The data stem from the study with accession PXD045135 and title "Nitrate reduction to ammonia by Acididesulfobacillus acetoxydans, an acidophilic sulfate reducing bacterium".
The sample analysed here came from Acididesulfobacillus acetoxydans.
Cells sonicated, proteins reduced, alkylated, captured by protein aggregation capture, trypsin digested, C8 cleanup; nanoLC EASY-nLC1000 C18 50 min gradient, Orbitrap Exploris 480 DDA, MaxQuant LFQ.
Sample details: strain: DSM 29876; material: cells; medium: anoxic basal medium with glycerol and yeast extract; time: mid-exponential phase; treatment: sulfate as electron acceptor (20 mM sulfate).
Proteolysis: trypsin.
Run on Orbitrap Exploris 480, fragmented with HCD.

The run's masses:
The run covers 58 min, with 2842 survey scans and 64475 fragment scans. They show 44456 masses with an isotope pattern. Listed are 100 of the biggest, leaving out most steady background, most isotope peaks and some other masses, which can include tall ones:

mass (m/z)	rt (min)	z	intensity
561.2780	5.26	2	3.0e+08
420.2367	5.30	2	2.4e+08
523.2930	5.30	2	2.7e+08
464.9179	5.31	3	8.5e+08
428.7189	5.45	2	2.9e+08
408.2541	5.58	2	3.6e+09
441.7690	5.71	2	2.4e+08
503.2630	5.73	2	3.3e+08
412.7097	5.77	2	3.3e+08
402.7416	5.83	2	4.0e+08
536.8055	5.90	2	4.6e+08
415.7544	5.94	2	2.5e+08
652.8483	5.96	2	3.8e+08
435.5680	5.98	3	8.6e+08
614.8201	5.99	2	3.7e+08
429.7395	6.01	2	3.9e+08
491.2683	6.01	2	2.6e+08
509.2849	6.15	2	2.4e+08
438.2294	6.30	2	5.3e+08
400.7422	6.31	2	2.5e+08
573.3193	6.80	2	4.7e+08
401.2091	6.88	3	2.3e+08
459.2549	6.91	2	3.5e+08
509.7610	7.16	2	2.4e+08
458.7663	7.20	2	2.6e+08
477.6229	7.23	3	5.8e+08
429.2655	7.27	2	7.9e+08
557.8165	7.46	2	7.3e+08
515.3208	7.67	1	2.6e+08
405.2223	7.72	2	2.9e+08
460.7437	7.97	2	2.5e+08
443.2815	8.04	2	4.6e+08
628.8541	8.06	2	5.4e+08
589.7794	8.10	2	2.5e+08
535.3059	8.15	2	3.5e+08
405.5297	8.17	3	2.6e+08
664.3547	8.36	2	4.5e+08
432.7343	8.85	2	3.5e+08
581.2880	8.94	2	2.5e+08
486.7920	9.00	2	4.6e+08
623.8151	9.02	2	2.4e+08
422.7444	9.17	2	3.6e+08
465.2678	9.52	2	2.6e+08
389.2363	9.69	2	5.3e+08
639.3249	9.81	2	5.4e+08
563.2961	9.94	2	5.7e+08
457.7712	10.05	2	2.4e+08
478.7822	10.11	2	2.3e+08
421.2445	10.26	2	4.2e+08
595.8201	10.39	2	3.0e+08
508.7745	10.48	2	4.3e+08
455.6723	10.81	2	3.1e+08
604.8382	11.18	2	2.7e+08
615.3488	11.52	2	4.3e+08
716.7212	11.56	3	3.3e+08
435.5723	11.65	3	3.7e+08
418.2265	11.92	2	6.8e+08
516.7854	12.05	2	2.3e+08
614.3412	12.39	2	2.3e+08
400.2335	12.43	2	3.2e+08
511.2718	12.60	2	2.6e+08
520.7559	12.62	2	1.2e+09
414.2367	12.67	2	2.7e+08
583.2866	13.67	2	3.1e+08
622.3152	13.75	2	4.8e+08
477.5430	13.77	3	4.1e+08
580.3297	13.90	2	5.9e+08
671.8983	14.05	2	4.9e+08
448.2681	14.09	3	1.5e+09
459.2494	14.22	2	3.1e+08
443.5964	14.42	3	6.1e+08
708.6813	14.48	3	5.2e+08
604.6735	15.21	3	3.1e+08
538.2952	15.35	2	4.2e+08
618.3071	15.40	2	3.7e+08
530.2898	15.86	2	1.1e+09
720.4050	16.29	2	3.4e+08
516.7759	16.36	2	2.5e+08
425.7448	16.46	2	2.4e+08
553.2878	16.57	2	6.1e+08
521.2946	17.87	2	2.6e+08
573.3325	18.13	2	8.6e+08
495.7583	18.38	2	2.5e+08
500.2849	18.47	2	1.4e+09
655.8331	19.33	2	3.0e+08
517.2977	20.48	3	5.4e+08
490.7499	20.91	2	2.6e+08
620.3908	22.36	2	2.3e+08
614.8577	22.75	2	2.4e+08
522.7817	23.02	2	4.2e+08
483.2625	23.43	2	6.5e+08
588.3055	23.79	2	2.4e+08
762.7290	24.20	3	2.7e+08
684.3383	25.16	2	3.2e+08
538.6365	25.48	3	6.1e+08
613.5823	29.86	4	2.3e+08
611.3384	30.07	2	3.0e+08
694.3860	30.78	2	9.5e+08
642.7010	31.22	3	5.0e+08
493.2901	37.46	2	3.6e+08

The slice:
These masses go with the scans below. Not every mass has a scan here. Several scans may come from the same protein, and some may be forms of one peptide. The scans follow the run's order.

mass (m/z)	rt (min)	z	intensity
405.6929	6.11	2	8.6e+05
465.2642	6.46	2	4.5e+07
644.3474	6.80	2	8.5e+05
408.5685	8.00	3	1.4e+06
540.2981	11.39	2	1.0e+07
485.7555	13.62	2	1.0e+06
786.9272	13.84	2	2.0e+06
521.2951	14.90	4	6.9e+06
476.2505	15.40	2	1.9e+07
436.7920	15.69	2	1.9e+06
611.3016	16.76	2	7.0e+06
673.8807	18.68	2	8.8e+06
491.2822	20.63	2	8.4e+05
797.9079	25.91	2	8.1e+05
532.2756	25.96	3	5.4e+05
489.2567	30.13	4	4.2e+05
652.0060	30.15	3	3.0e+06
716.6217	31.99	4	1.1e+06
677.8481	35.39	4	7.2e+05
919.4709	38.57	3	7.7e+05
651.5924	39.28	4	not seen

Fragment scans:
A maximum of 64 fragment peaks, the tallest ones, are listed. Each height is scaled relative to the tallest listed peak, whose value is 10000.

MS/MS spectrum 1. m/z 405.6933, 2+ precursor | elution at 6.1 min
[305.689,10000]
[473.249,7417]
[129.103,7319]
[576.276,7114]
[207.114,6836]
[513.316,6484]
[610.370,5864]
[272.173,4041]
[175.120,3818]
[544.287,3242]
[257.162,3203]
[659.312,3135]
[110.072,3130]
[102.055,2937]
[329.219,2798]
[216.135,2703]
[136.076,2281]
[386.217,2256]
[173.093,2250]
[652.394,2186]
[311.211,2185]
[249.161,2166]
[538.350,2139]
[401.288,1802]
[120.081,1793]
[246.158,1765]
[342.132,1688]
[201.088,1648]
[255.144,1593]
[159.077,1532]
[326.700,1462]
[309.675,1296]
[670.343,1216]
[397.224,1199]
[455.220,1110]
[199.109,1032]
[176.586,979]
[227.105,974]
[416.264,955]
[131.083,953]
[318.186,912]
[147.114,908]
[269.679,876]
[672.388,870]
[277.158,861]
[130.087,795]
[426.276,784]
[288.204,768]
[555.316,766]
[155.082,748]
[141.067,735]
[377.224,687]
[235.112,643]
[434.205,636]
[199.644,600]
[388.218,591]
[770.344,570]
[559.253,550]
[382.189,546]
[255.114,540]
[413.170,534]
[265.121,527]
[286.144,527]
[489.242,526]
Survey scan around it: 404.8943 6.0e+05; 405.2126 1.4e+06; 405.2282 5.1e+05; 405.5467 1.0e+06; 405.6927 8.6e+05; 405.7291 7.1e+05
Fragment assignments:
F immonium	120.081
y1	175.120
a2	207.114
b2	235.112
y2	246.158
y4	489.242
y5-NH3	559.253
y5	576.276
Rank 1: SFSQDAR
Confidence in the match: 0.95
Lower-ranked matches: none found
From: BREX system P-loop protein BrxC (DEACI_0022, A0A8S0WR72)
Likely also present: SKLPEDASNPR, 3+, precursor 405.21. Ions: b2 216.135, y2 272.173, b3 329.219, y3 386.217, b4 426.276, y4 473.249, y5 544.287, b5 555.316, y6 659.312, b6 670.343

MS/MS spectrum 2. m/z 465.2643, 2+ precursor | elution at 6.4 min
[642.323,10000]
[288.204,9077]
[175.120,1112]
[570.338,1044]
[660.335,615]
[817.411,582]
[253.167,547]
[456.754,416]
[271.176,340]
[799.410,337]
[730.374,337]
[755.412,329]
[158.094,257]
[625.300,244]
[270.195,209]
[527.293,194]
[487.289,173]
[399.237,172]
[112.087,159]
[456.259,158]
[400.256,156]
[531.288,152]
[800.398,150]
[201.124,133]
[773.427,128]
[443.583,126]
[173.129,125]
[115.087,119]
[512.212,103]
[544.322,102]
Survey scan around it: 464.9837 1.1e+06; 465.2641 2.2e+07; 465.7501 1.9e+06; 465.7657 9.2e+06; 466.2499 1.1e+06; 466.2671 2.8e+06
Fragment assignments:
R-NH3 immonium	112.087
y1-NH3	158.094
y1	175.120
b2-NH3	253.167
b2	270.195
y2-NH3	271.176
y2	288.204
b3	399.237
prec-H2O++	456.259
prec-NH3++	456.754
b4	527.293
y4	531.288
b5-NH3	625.300
b5	642.323
y5	660.335
b6	755.412
y6-NH3	799.410
Rank 1: LREQDIR
Confidence in the match: 0.99
Lower-ranked matches: none found
From: Threonine--tRNA ligase (thrS, A0A8S0Y1T8)

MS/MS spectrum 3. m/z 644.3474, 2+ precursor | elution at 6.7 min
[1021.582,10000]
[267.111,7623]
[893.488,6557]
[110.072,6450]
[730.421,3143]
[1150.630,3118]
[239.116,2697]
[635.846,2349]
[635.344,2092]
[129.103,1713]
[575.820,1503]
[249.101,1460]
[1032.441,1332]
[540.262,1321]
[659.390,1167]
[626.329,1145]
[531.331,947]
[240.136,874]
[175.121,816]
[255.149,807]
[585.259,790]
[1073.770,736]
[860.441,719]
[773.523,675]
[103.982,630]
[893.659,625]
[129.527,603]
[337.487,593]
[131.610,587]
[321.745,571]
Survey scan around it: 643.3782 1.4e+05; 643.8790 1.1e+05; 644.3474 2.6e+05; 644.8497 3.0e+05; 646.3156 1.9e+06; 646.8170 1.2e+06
Fragment assignments:
H immonium	110.072
y1	175.121
a2	239.116
b2-H2O	249.101
b2	267.111
y5	531.331
b4-H2O	540.262
y10++	575.820
prec-H2O++	635.344
prec-NH3++	635.846
y6	659.390
y7	730.421
y8	893.488
y9	1021.582
y10	1150.630
Rank 1: HEKYAQSVVAR
Confidence in the match: 0.99
Lower-ranked matches: none found
From: Threonine--tRNA ligase (thrS, A0A8S0Y1T8)

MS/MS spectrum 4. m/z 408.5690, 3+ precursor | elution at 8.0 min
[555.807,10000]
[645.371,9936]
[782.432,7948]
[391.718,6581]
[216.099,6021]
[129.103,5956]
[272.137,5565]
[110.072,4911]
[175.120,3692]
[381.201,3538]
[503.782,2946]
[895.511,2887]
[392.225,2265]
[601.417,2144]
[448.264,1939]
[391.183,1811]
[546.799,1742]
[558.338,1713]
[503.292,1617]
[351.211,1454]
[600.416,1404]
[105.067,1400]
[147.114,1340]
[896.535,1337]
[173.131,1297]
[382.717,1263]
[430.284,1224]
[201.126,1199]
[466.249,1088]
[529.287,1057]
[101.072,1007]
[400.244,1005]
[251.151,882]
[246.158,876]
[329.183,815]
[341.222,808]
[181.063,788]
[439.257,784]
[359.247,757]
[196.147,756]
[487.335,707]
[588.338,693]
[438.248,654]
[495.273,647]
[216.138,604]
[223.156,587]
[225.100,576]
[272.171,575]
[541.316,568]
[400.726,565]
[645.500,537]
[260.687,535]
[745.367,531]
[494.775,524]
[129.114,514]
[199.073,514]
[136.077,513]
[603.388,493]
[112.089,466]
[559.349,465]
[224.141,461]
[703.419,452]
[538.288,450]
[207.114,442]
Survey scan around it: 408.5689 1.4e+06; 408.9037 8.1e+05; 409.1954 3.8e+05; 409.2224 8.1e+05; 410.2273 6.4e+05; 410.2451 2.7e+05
Fragment assignments:
Q immonium	101.072
H immonium	110.072
R-NH3 immonium	112.089
R immonium	129.114
a2	173.131
y1	175.120
b2	201.126
int. SQ	216.099
int. IH-CO	223.156
int. HS	225.100
y2	246.158
int. IH	251.151
b3	329.183
y3	359.247
y7-H2O++	382.717
y7++	391.718
y4	430.284
y8-H2O++	439.257
y8++	448.264
y9-H2O++	503.292
y9-NH3++	503.782
y5-NH3	541.316
y10-H2O++	546.799
y10++	555.807
y5	558.338
y6	645.371
y7	782.432
y8	895.511
Rank 1: ISQIHSQAIAR
Confidence in the match: 0.99
Lower-ranked matches: none found
From: DNA-directed RNA polymerase (DEACI_0248, A0A8S0XCY8)

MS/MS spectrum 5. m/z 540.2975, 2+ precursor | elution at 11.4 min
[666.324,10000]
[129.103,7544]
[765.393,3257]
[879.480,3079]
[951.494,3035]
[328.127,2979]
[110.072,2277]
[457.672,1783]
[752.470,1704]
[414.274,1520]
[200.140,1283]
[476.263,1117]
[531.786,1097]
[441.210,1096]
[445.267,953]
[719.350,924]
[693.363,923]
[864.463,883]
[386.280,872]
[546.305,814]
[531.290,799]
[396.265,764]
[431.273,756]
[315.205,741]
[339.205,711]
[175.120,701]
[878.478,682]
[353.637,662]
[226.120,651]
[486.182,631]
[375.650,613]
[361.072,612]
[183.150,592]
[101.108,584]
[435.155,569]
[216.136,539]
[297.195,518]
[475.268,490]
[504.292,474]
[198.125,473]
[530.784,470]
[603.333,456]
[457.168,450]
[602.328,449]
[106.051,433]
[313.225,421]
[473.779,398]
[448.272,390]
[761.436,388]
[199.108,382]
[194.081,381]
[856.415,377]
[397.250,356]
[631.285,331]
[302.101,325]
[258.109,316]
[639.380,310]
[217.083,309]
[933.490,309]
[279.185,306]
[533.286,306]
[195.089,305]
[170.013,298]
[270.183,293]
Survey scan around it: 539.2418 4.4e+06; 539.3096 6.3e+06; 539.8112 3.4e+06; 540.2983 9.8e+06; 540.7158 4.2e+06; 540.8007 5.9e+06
Fragment assignments:
a1	101.108
H immonium	110.072
int. HG	195.089
b2-H2O	198.125
b2-NH3	199.108
b2	216.136
int. PQ	226.120
b3-H2O	297.195
b3	315.205
y3	328.127
int. PQL	339.205
a4	386.280
b4-H2O	396.265
b4-NH3	397.250
b4	414.274
y4	441.210
b8++	445.267
b9++	473.779
int. PQLH	476.263
prec-H2O++	531.290
prec-NH3++	531.786
int. PQLHG	533.286
b6	639.380
y6	666.324
b7	752.470
y7	765.393
y8	864.463
y9-H2O	933.490
y9	951.494
Rank 1: KSVVPQLHGD
Confidence in the match: 0.99
Lower-ranked matches: none found
From: Threonine--tRNA ligase (thrS, A0A8S0Y1T8)

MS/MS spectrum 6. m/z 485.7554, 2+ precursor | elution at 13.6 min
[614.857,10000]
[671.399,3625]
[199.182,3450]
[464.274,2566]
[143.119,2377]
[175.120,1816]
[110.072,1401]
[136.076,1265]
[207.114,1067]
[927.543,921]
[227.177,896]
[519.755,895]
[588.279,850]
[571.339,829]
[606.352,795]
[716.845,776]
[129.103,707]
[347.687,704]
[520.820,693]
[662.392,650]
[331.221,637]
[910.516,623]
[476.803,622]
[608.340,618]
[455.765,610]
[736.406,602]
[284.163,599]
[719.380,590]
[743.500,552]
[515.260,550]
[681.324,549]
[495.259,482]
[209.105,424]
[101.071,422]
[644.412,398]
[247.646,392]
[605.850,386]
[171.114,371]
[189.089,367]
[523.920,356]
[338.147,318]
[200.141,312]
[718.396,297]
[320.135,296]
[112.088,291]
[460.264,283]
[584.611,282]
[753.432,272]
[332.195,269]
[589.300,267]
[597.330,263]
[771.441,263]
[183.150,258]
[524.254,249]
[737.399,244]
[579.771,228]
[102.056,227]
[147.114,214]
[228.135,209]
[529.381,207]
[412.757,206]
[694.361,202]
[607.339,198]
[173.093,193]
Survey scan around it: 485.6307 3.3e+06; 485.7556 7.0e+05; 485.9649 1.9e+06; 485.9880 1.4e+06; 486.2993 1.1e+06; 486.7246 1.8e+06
Fragment assignments:
Q immonium	101.071
y1-H2O	129.103
Y immonium	136.076
y1	147.114
a2	207.114
y3	332.195
y4	495.259
y5	608.340
y6-NH3	719.380
y6	736.406
Rank 1: AYQLYGQK
Confidence in the match: 0.90
Lower-ranked matches: none found
From: BREX system P-loop protein BrxC (DEACI_0022, A0A8S0WR72)

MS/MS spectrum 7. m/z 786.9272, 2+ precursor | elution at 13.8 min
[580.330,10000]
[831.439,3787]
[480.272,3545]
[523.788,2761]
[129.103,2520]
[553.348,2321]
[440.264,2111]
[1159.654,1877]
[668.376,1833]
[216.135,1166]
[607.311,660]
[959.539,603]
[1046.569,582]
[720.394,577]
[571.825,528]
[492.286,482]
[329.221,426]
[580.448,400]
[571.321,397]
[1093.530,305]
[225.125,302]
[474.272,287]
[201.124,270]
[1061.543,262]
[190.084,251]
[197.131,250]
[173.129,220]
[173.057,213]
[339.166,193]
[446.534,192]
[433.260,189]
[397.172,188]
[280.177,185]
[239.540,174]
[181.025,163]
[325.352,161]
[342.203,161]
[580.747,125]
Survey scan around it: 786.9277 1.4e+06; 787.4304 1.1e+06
Fragment assignments:
y6	831.439
Rank 1: KELAAQTLEDWLR
Confidence in the match: 0.55
Lower-ranked matches: something else (0.45)
From: BREX system P-loop protein BrxC (DEACI_0022, A0A8S0WR72), if the peptide is right

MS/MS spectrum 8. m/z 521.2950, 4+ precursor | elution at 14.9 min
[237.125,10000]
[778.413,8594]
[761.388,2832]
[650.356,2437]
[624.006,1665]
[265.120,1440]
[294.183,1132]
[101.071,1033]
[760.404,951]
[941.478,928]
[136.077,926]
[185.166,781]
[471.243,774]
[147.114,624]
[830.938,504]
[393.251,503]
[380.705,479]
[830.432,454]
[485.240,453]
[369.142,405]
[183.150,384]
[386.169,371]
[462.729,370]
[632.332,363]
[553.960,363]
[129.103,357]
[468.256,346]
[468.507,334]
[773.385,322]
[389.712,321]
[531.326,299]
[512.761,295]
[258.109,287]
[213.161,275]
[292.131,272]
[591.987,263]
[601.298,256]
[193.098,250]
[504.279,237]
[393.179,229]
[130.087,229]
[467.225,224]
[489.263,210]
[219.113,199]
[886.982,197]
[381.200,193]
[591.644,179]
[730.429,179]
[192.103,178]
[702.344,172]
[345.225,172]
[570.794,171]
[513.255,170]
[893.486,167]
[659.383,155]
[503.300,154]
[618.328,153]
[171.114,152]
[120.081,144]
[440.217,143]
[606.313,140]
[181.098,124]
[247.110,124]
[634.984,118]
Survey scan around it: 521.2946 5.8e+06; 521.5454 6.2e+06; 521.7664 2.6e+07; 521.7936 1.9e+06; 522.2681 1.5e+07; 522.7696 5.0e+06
Relative to scan 3, the neutral mass is about 794.47 Da heavier. The peaks in common include that scan's y5, y6, y7 and y8.
Fragment assignments:
Q immonium	101.071
Y immonium	136.077
a2	185.166
b2	213.161
y3	345.225
y16++++	468.256
y16++++ isotope	468.507
y5	531.326
y14+++	553.960
y15+++	591.644
y16+++	624.006
y6	659.383
y7	730.429
y13-NH3++	778.413
y14++	830.432
y14++ isotope	830.938
y15++	886.982
y8	893.486
Rank 1: VLPISERHEKYAQSVVAR
Confidence in the match: 0.90
Lower-ranked matches: none found
From: Threonine--tRNA ligase (thrS, A0A8S0Y1T8)
Likely also present: TYQEQVFK, 2+, precursor 521.77. Ions: y1 147.114, b2 265.120, y2 294.183, b3 393.179, y3 393.251, y5 650.356, y7 941.478

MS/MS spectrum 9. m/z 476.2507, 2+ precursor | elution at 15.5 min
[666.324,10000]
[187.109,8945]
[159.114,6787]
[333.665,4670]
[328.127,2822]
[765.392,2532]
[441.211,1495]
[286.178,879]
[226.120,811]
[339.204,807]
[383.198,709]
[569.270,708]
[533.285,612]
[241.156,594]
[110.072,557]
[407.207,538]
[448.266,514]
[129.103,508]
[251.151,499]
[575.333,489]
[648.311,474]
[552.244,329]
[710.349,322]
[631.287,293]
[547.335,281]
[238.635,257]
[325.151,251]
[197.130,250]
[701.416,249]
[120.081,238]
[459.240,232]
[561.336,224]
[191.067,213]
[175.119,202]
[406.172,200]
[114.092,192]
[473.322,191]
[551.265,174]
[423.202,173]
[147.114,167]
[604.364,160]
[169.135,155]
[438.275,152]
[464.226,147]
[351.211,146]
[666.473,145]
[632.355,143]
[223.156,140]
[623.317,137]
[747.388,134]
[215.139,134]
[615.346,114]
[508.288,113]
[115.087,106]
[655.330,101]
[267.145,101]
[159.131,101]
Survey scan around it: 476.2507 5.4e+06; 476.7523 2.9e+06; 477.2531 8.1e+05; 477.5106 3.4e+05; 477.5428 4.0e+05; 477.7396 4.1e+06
Compared with scan 5, the neutral mass is about 128.09 Da lighter. Recurring here: scan 5's y3, y4, y6 and y7. Moved by the same mass: that scan's b3 to 187.109 (b2 here), b4 to 286.178 (b3 here).
Fragment assignments:
H immonium	110.072
a2	159.114
int. VP-CO	169.135
b2	187.109
y2	191.067
int. VP	197.130
int. LH-CO	223.156
int. PQ	226.120
int. LH	251.151
b3	286.178
y6-NH3++	325.151
y3	328.127
y6++	333.665
int. PQL	339.204
y7++	383.198
y4-H2O	423.202
int. VPQL	438.275
y4	441.211
int. PQLHG	533.285
y5-H2O	551.265
y5-NH3	552.244
y5	569.270
y6-H2O	648.311
y6	666.324
y7-H2O	747.388
y7	765.392
Rank 1: SVVPQLHGD
Confidence in the match: 0.99
Lower-ranked matches: none found
From: Threonine--tRNA ligase (thrS, A0A8S0Y1T8)

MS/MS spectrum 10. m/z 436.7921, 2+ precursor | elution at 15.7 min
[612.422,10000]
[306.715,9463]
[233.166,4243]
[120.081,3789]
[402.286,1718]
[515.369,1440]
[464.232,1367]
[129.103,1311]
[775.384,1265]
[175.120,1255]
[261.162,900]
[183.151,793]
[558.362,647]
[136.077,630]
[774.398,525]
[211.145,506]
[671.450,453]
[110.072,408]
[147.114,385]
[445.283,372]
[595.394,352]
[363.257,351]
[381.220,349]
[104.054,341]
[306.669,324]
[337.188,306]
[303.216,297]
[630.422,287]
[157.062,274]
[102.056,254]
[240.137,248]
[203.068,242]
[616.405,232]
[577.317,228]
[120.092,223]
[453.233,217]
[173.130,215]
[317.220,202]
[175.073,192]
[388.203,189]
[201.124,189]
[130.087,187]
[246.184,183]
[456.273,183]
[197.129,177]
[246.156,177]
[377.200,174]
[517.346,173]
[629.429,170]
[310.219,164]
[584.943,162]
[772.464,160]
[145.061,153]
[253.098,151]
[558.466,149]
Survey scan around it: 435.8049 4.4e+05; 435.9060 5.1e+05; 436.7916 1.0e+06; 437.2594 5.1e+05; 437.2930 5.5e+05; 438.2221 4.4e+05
Fragment assignments:
F immonium	120.081
y1	175.120
int. LP-CO	183.151
int. LP	211.145
a2	233.166
b2	261.162
y2	303.216
y5++	306.715
y6++	363.257
y3	402.286
y4	515.369
y5-NH3	595.394
y5	612.422
Rank 1: FLPLVKR
Confidence in the match: 0.95
Lower-ranked matches: none found
From: DNA-directed RNA polymerase (DEACI_0248, A0A8S0XCY8)
Likely also present: SDLIQAVK, 2+, precursor 437.26. Ions: y1 147.114, b2 203.068, y2 246.184, y3 317.220, y4 445.283, y5 558.362, y6 671.450

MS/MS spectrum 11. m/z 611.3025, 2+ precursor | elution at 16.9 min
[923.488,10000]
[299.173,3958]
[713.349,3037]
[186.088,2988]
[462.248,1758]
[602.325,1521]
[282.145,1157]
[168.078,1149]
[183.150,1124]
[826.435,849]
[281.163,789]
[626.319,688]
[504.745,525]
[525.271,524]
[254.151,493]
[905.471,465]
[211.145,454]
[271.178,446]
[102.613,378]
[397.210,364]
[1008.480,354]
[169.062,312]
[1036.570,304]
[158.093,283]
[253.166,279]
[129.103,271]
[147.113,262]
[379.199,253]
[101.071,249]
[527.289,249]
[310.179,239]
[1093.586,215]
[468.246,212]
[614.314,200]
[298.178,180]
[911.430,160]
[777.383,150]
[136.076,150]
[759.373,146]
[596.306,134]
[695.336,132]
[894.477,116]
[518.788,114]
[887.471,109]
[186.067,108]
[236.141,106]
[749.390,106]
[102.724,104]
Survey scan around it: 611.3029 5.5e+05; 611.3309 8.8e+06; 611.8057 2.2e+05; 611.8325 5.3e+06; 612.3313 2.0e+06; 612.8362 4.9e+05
Fragment assignments:
y1-H2O	129.103
Y immonium	136.076
y1	147.113
y10++	504.745
y9	911.430
y10	1008.480
Rank 1: VNPGDGAFYGPK
Confidence in the match: 0.90
Lower-ranked matches: none found
From: Threonine--tRNA ligase (thrS, A0A8S0Y1T8)
Likely also present: QGIPISTGASYK, 2+, precursor 611.33. Ions: b2 186.088, b3 299.173, y2 310.179, y3 397.210, y4 468.246, y6 626.319, y7 713.349, y8 826.435, y9 923.488, y10 1036.570, y11 1093.586

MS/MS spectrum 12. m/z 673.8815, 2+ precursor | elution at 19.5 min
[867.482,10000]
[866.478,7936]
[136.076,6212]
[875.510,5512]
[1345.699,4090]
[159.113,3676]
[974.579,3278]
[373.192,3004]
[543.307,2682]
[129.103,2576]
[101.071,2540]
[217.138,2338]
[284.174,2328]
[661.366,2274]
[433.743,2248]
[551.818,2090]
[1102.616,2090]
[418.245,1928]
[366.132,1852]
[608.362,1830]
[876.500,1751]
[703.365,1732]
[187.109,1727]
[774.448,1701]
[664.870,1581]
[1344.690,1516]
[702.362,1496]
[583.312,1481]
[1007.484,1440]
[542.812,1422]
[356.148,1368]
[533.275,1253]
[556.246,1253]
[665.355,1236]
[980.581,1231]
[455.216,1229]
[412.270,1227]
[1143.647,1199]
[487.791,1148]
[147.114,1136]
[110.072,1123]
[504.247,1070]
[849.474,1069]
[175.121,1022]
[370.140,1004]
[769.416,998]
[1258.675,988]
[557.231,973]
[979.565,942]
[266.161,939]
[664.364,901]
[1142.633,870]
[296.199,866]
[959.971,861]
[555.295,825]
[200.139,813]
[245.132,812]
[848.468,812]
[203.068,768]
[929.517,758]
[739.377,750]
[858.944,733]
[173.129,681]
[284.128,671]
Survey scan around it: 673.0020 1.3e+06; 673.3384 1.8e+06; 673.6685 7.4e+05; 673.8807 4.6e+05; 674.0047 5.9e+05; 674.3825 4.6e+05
Fragment assignments:
Q immonium	101.071
y1	175.121
a2	217.138
b2	245.132
b3	373.192
y4	418.245
y9++	487.791
y5	533.275
y10-H2O++	542.812
y10-NH3++	543.307
y10++	551.818
b5-H2O	555.295
y11++	608.362
y6	661.366
prec-H2O++	664.870
prec-NH3++	665.355
y7	774.448
y8	875.510
b8	929.517
y9	974.579
y10	1102.616
Rank 1: MLQVTLKDGSVR
Confidence in the match: 0.99
Lower-ranked matches: none found
From: Threonine--tRNA ligase (thrS, A0A8S0Y1T8)
Likely also present: VSDGNTVSDYLPEEVKHK, 3+, precursor 673.00. Ions: y1 147.114, b2 187.109, y2 284.174, y3 412.270, y7 866.478, y8 979.565, y9 1142.633, y11 1344.690

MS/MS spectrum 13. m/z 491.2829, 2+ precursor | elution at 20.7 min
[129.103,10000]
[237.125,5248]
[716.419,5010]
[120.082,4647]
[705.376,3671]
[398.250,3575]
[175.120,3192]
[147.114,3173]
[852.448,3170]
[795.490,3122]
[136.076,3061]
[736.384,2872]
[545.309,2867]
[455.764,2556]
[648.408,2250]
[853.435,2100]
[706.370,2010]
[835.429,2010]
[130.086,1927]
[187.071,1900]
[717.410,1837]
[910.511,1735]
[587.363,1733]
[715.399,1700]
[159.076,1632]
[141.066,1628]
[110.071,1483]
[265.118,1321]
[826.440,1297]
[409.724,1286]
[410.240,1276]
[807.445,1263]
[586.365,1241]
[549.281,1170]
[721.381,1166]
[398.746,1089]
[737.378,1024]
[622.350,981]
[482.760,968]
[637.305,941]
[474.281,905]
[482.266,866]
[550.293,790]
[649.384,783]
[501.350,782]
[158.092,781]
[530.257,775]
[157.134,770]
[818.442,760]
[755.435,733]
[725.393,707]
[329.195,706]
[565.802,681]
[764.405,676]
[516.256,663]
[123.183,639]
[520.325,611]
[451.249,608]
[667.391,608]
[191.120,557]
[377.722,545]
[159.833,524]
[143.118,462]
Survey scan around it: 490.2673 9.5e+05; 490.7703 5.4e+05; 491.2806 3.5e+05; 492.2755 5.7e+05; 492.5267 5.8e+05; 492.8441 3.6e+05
Fragment assignments:
F immonium	120.082
y1-H2O	129.103
y1-NH3	130.086
y1	147.114
a2	159.076
b2	187.071
y6++	398.250
y7++	455.764
prec-H2O++	482.266
prec-NH3++	482.760
y4	501.350
b5	637.305
y5	648.408
b6	736.384
y6	795.490
a7	807.445
b7	835.429
y7	910.511
Rank 1: ADFFRVVK
Confidence in the match: 0.99
Lower-ranked matches: none found
From: Ribosomal RNA small subunit methyltransferase A (rsmA, A0A8S0W1T8)

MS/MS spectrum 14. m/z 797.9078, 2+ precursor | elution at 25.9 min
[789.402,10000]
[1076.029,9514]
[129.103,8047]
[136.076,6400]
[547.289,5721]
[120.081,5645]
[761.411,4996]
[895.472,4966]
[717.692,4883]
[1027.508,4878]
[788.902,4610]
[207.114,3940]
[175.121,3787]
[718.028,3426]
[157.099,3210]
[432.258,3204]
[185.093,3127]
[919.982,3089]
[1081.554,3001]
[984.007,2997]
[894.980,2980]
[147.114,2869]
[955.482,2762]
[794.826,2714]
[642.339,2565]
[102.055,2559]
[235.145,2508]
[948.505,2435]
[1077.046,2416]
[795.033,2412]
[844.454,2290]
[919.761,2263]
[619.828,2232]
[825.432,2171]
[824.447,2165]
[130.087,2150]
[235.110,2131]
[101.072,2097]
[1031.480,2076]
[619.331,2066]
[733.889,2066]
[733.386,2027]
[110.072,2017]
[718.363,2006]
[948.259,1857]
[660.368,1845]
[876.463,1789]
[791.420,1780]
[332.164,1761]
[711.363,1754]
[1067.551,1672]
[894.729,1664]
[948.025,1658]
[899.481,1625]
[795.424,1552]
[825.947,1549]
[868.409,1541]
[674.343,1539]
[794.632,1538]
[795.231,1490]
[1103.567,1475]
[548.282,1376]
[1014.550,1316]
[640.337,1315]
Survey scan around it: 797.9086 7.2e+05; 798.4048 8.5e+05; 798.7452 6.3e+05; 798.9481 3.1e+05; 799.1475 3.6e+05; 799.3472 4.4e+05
Fragment assignments:
a1	102.055
F immonium	120.081
y1	175.121
y11++	619.331
y11++ isotope	619.828
y6	711.363
y13++	733.386
y13++ isotope	733.889
prec-H2O++	788.902
prec-NH3++	789.402
y7	824.447
y8	895.472
b9	955.482
y10	1081.554
Rank 1: EVERGEALAFFNGR
Confidence in the match: 0.99
Lower-ranked matches: none found
From: Threonine--tRNA ligase (thrS, A0A8S0Y1T8)

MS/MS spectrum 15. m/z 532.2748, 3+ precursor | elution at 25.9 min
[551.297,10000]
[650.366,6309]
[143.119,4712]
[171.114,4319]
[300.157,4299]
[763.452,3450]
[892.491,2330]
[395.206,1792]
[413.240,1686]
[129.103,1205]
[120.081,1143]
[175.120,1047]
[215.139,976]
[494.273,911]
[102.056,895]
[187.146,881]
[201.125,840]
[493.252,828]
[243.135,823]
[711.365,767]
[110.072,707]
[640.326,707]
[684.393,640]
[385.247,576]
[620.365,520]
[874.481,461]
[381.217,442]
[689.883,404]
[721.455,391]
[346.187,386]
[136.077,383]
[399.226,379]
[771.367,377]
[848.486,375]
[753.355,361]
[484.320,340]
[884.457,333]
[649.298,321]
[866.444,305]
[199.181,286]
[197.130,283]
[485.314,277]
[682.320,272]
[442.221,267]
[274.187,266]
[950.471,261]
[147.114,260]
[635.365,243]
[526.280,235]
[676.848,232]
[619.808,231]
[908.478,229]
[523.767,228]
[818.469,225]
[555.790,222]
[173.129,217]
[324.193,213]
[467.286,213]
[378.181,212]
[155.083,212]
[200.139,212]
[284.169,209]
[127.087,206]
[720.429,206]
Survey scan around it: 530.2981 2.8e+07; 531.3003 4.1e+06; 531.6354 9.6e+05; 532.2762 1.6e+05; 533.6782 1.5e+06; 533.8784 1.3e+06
Fragment assignments:
a1	102.056
F immonium	120.081
y1	175.120
a2	201.125
y3	346.187
y4	493.252
y5	640.326
b6-H2O	682.320
y6	711.365
b7-H2O	753.355
b7	771.367
b8-H2O	866.444
b8	884.457
Rank 1: EVERGEALAFFNGR
Confidence in the match: 0.90
Lower-ranked matches: none found
From: Threonine--tRNA ligase (thrS, A0A8S0Y1T8)
Likely also present: GLELVGVGYR, 2+, precursor 531.80. Ions: b2 171.114, b3 300.157, y3 395.206, b4 413.240, y4 494.273, y5 551.297, y6 650.366, y7 763.452, y8 892.491

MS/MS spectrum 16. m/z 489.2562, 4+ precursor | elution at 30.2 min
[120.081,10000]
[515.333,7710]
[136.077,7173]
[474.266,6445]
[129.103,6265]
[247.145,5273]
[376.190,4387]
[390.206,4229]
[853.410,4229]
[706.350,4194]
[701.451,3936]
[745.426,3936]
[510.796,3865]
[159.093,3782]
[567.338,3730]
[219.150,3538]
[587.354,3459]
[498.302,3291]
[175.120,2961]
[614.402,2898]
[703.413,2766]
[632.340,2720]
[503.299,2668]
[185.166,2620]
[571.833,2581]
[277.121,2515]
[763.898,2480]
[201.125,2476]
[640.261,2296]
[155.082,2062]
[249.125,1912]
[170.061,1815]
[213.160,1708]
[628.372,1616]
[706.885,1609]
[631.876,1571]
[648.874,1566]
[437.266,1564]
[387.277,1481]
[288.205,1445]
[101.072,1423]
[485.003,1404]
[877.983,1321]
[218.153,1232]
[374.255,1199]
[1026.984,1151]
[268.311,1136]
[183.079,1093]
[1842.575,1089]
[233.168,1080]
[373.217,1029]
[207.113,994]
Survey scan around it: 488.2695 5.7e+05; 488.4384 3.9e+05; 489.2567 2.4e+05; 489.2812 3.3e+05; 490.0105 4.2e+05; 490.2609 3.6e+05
Fragment assignments:
a1	101.072
F immonium	120.081
Y immonium	136.077
y1	175.120
b2-NH3	183.079
y6++	373.217
y3	374.255
y7++	437.266
prec-NH3++++	485.003
y4	503.299
y8++	510.796
y9++	567.338
y5	632.340
b6-H2O	640.261
y10++	648.874
y6	745.426
y12++	763.898
Rank 1: QADLDDYLFKLEEAKR
Confidence in the match: 0.99
Lower-ranked matches: none found
From: Threonine--tRNA ligase (thrS, A0A8S0Y1T8)

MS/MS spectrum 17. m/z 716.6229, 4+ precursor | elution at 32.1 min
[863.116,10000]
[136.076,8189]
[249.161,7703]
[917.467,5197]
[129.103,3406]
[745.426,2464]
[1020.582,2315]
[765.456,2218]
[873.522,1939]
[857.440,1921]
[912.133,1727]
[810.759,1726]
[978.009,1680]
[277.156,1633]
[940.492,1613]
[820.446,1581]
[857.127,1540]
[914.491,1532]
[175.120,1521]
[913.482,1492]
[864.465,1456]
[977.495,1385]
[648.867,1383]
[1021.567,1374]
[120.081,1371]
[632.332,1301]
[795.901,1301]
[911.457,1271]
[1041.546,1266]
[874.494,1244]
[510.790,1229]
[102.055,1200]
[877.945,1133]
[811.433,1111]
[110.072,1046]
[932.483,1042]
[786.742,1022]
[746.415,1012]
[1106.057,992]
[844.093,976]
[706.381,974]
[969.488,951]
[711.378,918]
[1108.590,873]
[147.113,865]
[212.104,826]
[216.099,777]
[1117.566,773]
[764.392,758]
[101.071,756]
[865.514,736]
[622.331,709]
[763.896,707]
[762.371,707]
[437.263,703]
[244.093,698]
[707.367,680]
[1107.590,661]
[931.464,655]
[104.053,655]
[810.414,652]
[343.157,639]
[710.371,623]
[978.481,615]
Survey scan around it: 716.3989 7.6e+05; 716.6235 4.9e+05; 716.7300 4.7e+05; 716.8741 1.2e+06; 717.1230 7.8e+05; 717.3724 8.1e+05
Compared with scan 16, the neutral mass is about 909.47 Da heavier. The peaks in common include scan 16's y1, y5, y6, y7++, y8++, y10++ and y12++.
Fragment assignments:
Q immonium	101.071
E immonium	102.055
F immonium	120.081
Y immonium	136.076
y1	175.120
a2	249.161
b2	277.156
y7++	437.263
y8++	510.790
y5	632.332
y10++	648.867
y11++	706.381
y6	745.426
y12++	763.896
y12++ isotope	764.392
y19+++	786.742
y20+++	810.414
y13-H2O++	811.433
y13++	820.446
y21+++	844.093
y22+++	863.116
y7	873.522
y14++	877.945
y15++	913.482
y23+++	917.467
y16++	977.495
y8	1020.582
y17++	1041.546
y18++	1106.057
Rank 1: IYGTAFEKQADLDDYLFKLEEAKR
Confidence in the match: 0.99
Lower-ranked matches: none found
From: Threonine--tRNA ligase (thrS, A0A8S0Y1T8)

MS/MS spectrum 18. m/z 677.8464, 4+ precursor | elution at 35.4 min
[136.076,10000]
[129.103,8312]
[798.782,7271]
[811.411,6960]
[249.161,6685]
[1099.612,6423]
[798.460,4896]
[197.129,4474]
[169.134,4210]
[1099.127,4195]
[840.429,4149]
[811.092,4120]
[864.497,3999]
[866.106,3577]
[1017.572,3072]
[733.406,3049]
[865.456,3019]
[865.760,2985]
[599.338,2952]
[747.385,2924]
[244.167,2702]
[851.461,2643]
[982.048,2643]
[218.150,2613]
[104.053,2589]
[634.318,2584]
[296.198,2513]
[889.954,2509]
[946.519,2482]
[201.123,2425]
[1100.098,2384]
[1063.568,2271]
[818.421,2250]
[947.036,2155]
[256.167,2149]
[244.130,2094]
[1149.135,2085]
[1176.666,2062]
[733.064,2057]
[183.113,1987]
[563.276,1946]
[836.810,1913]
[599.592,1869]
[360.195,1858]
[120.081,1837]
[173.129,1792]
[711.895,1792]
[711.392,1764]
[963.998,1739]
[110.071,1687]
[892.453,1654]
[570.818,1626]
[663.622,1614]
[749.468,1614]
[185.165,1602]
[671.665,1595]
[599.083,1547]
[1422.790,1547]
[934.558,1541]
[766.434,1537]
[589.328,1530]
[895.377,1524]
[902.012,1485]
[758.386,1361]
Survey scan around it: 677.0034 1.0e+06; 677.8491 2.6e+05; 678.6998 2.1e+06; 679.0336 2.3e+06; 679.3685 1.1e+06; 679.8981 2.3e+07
Fragment assignments:
F immonium	120.081
y1-H2O	129.103
Y immonium	136.076
y2-NH3	201.123
y2	218.150
a2	249.161
y9++	570.818
y5	589.328
y19+++	758.386
y7	864.497
b8-H2O	892.453
Rank 1: IYGTAFEKQADLDDYLFKLEEAK as its M+1 isotope
Confidence in the match: 0.50
Lower-ranked matches: IYGTAFEKQ(+0.98)ADLDDYLFKLEEAK (0.05); something else (0.45)
The 1 Da shift has two readings: isotope or deamidation.
From: Threonine--tRNA ligase (thrS, A0A8S0Y1T8), if the peptide is right

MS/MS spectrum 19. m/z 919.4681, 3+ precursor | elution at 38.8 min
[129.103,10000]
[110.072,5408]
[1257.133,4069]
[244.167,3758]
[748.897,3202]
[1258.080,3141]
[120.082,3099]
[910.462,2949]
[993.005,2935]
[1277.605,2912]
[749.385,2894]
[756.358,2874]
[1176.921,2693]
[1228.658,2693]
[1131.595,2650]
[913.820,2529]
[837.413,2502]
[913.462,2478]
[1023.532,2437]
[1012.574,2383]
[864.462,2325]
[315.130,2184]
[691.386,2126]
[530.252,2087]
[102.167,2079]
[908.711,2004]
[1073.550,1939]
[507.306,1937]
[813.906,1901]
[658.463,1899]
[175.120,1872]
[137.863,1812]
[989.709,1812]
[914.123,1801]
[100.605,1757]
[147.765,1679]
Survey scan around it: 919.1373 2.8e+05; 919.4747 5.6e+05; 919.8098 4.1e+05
Fragment assignments:
H immonium	110.072
F immonium	120.082
y1-H2O	129.103
y2	244.167
b13++	749.385
y13++	756.358
b14++	813.906
b17-H2O++	910.462
prec-H2O+++	913.462
b18++	993.005
y9	1073.550
b11-NH3	1228.658
b22++	1257.133
y22++	1258.080
Rank 1: KLGQ(+0.98)ELDLFSLHDEGPGFPFFHPK
Confidence in the match: 0.70
Lower-ranked matches: KLGQELDLFSLHDEGPGFPFFHPK as its M+1 isotope (0.05); something else (0.25)
The 1 Da shift has two readings: isotope or deamidation.
From: Threonine--tRNA ligase (thrS, A0A8S0Y1T8), if the peptide is right

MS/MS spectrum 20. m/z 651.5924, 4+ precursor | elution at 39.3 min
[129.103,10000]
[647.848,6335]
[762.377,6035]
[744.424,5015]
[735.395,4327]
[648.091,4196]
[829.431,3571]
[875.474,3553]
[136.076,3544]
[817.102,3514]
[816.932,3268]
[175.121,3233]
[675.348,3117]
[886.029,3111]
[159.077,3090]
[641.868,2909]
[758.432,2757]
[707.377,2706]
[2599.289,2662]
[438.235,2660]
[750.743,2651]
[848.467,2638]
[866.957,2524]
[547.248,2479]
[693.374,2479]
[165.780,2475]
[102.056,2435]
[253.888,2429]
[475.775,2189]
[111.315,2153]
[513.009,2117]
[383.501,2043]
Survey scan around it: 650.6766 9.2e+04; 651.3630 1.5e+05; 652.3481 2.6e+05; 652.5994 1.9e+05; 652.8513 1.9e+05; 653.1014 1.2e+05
Fragment assignments: no ion series assigned
Rank 1: no peptide assigned

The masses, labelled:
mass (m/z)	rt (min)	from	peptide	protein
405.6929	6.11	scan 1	SFSQDAR	BREX system P-loop protein BrxC (A0A8S0WR72)
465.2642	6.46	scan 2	LREQDIR	thrS
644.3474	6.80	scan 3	HEKYAQSVVAR	thrS
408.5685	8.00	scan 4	ISQIHSQAIAR	DNA-directed RNA polymerase (A0A8S0XCY8)
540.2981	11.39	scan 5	KSVVPQLHGD	thrS
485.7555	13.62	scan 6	AYQLYGQK	BREX system P-loop protein BrxC (A0A8S0WR72)
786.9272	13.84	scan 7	KELAAQTLEDWLR (uncertain)	BREX system P-loop protein BrxC (A0A8S0WR72), if the peptide is right
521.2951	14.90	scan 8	VLPISERHEKYAQSVVAR	thrS
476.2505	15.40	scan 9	SVVPQLHGD	thrS
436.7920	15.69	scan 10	FLPLVKR	DNA-directed RNA polymerase (A0A8S0XCY8)
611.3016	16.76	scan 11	VNPGDGAFYGPK	thrS
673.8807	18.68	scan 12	MLQVTLKDGSVR	thrS
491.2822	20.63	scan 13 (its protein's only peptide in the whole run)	ADFFRVVK	rsmA (rests on one peptide)
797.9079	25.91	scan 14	EVERGEALAFFNGR	thrS
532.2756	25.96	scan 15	EVERGEALAFFNGR	thrS
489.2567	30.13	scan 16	QADLDDYLFKLEEAKR	thrS
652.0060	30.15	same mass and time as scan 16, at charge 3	QADLDDYLFKLEEAKR	thrS
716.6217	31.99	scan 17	IYGTAFEKQADLDDYLFKLEEAKR	thrS
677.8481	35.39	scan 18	IYGTAFEKQADLDDYLFKLEEAK as its M+1 isotope (uncertain)	thrS, if the peptide is right
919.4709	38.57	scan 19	KLGQ(+0.98)ELDLFSLHDEGPGFPFFHPK (uncertain)	thrS, if the peptide is right
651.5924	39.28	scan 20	unlabelled	-

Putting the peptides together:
- Scans 1 and 6: 2 peptides of BREX system P-loop protein BrxC (DEACI_0022, A0A8S0WR72). These scans cover residues 442-448 and 450-457 of its 1400 residues. Scan 7 may belong here too.
- Scans 2, 3, 5, 8, 9, 11, 12, 14, 15, 16 and 17: 10 peptides of Threonine--tRNA ligase (thrS, A0A8S0Y1T8). These scans cover residues 1-12, 138-151, 217-240, 452-463, 542-566 and 635-644 of its 644 residues. Scans 18 and 19 may belong here too.
- Scans 4 and 10: 2 peptides of DNA-directed RNA polymerase (DEACI_0248, A0A8S0XCY8). These scans cover residues 27-33 and 230-240 of its 255 residues.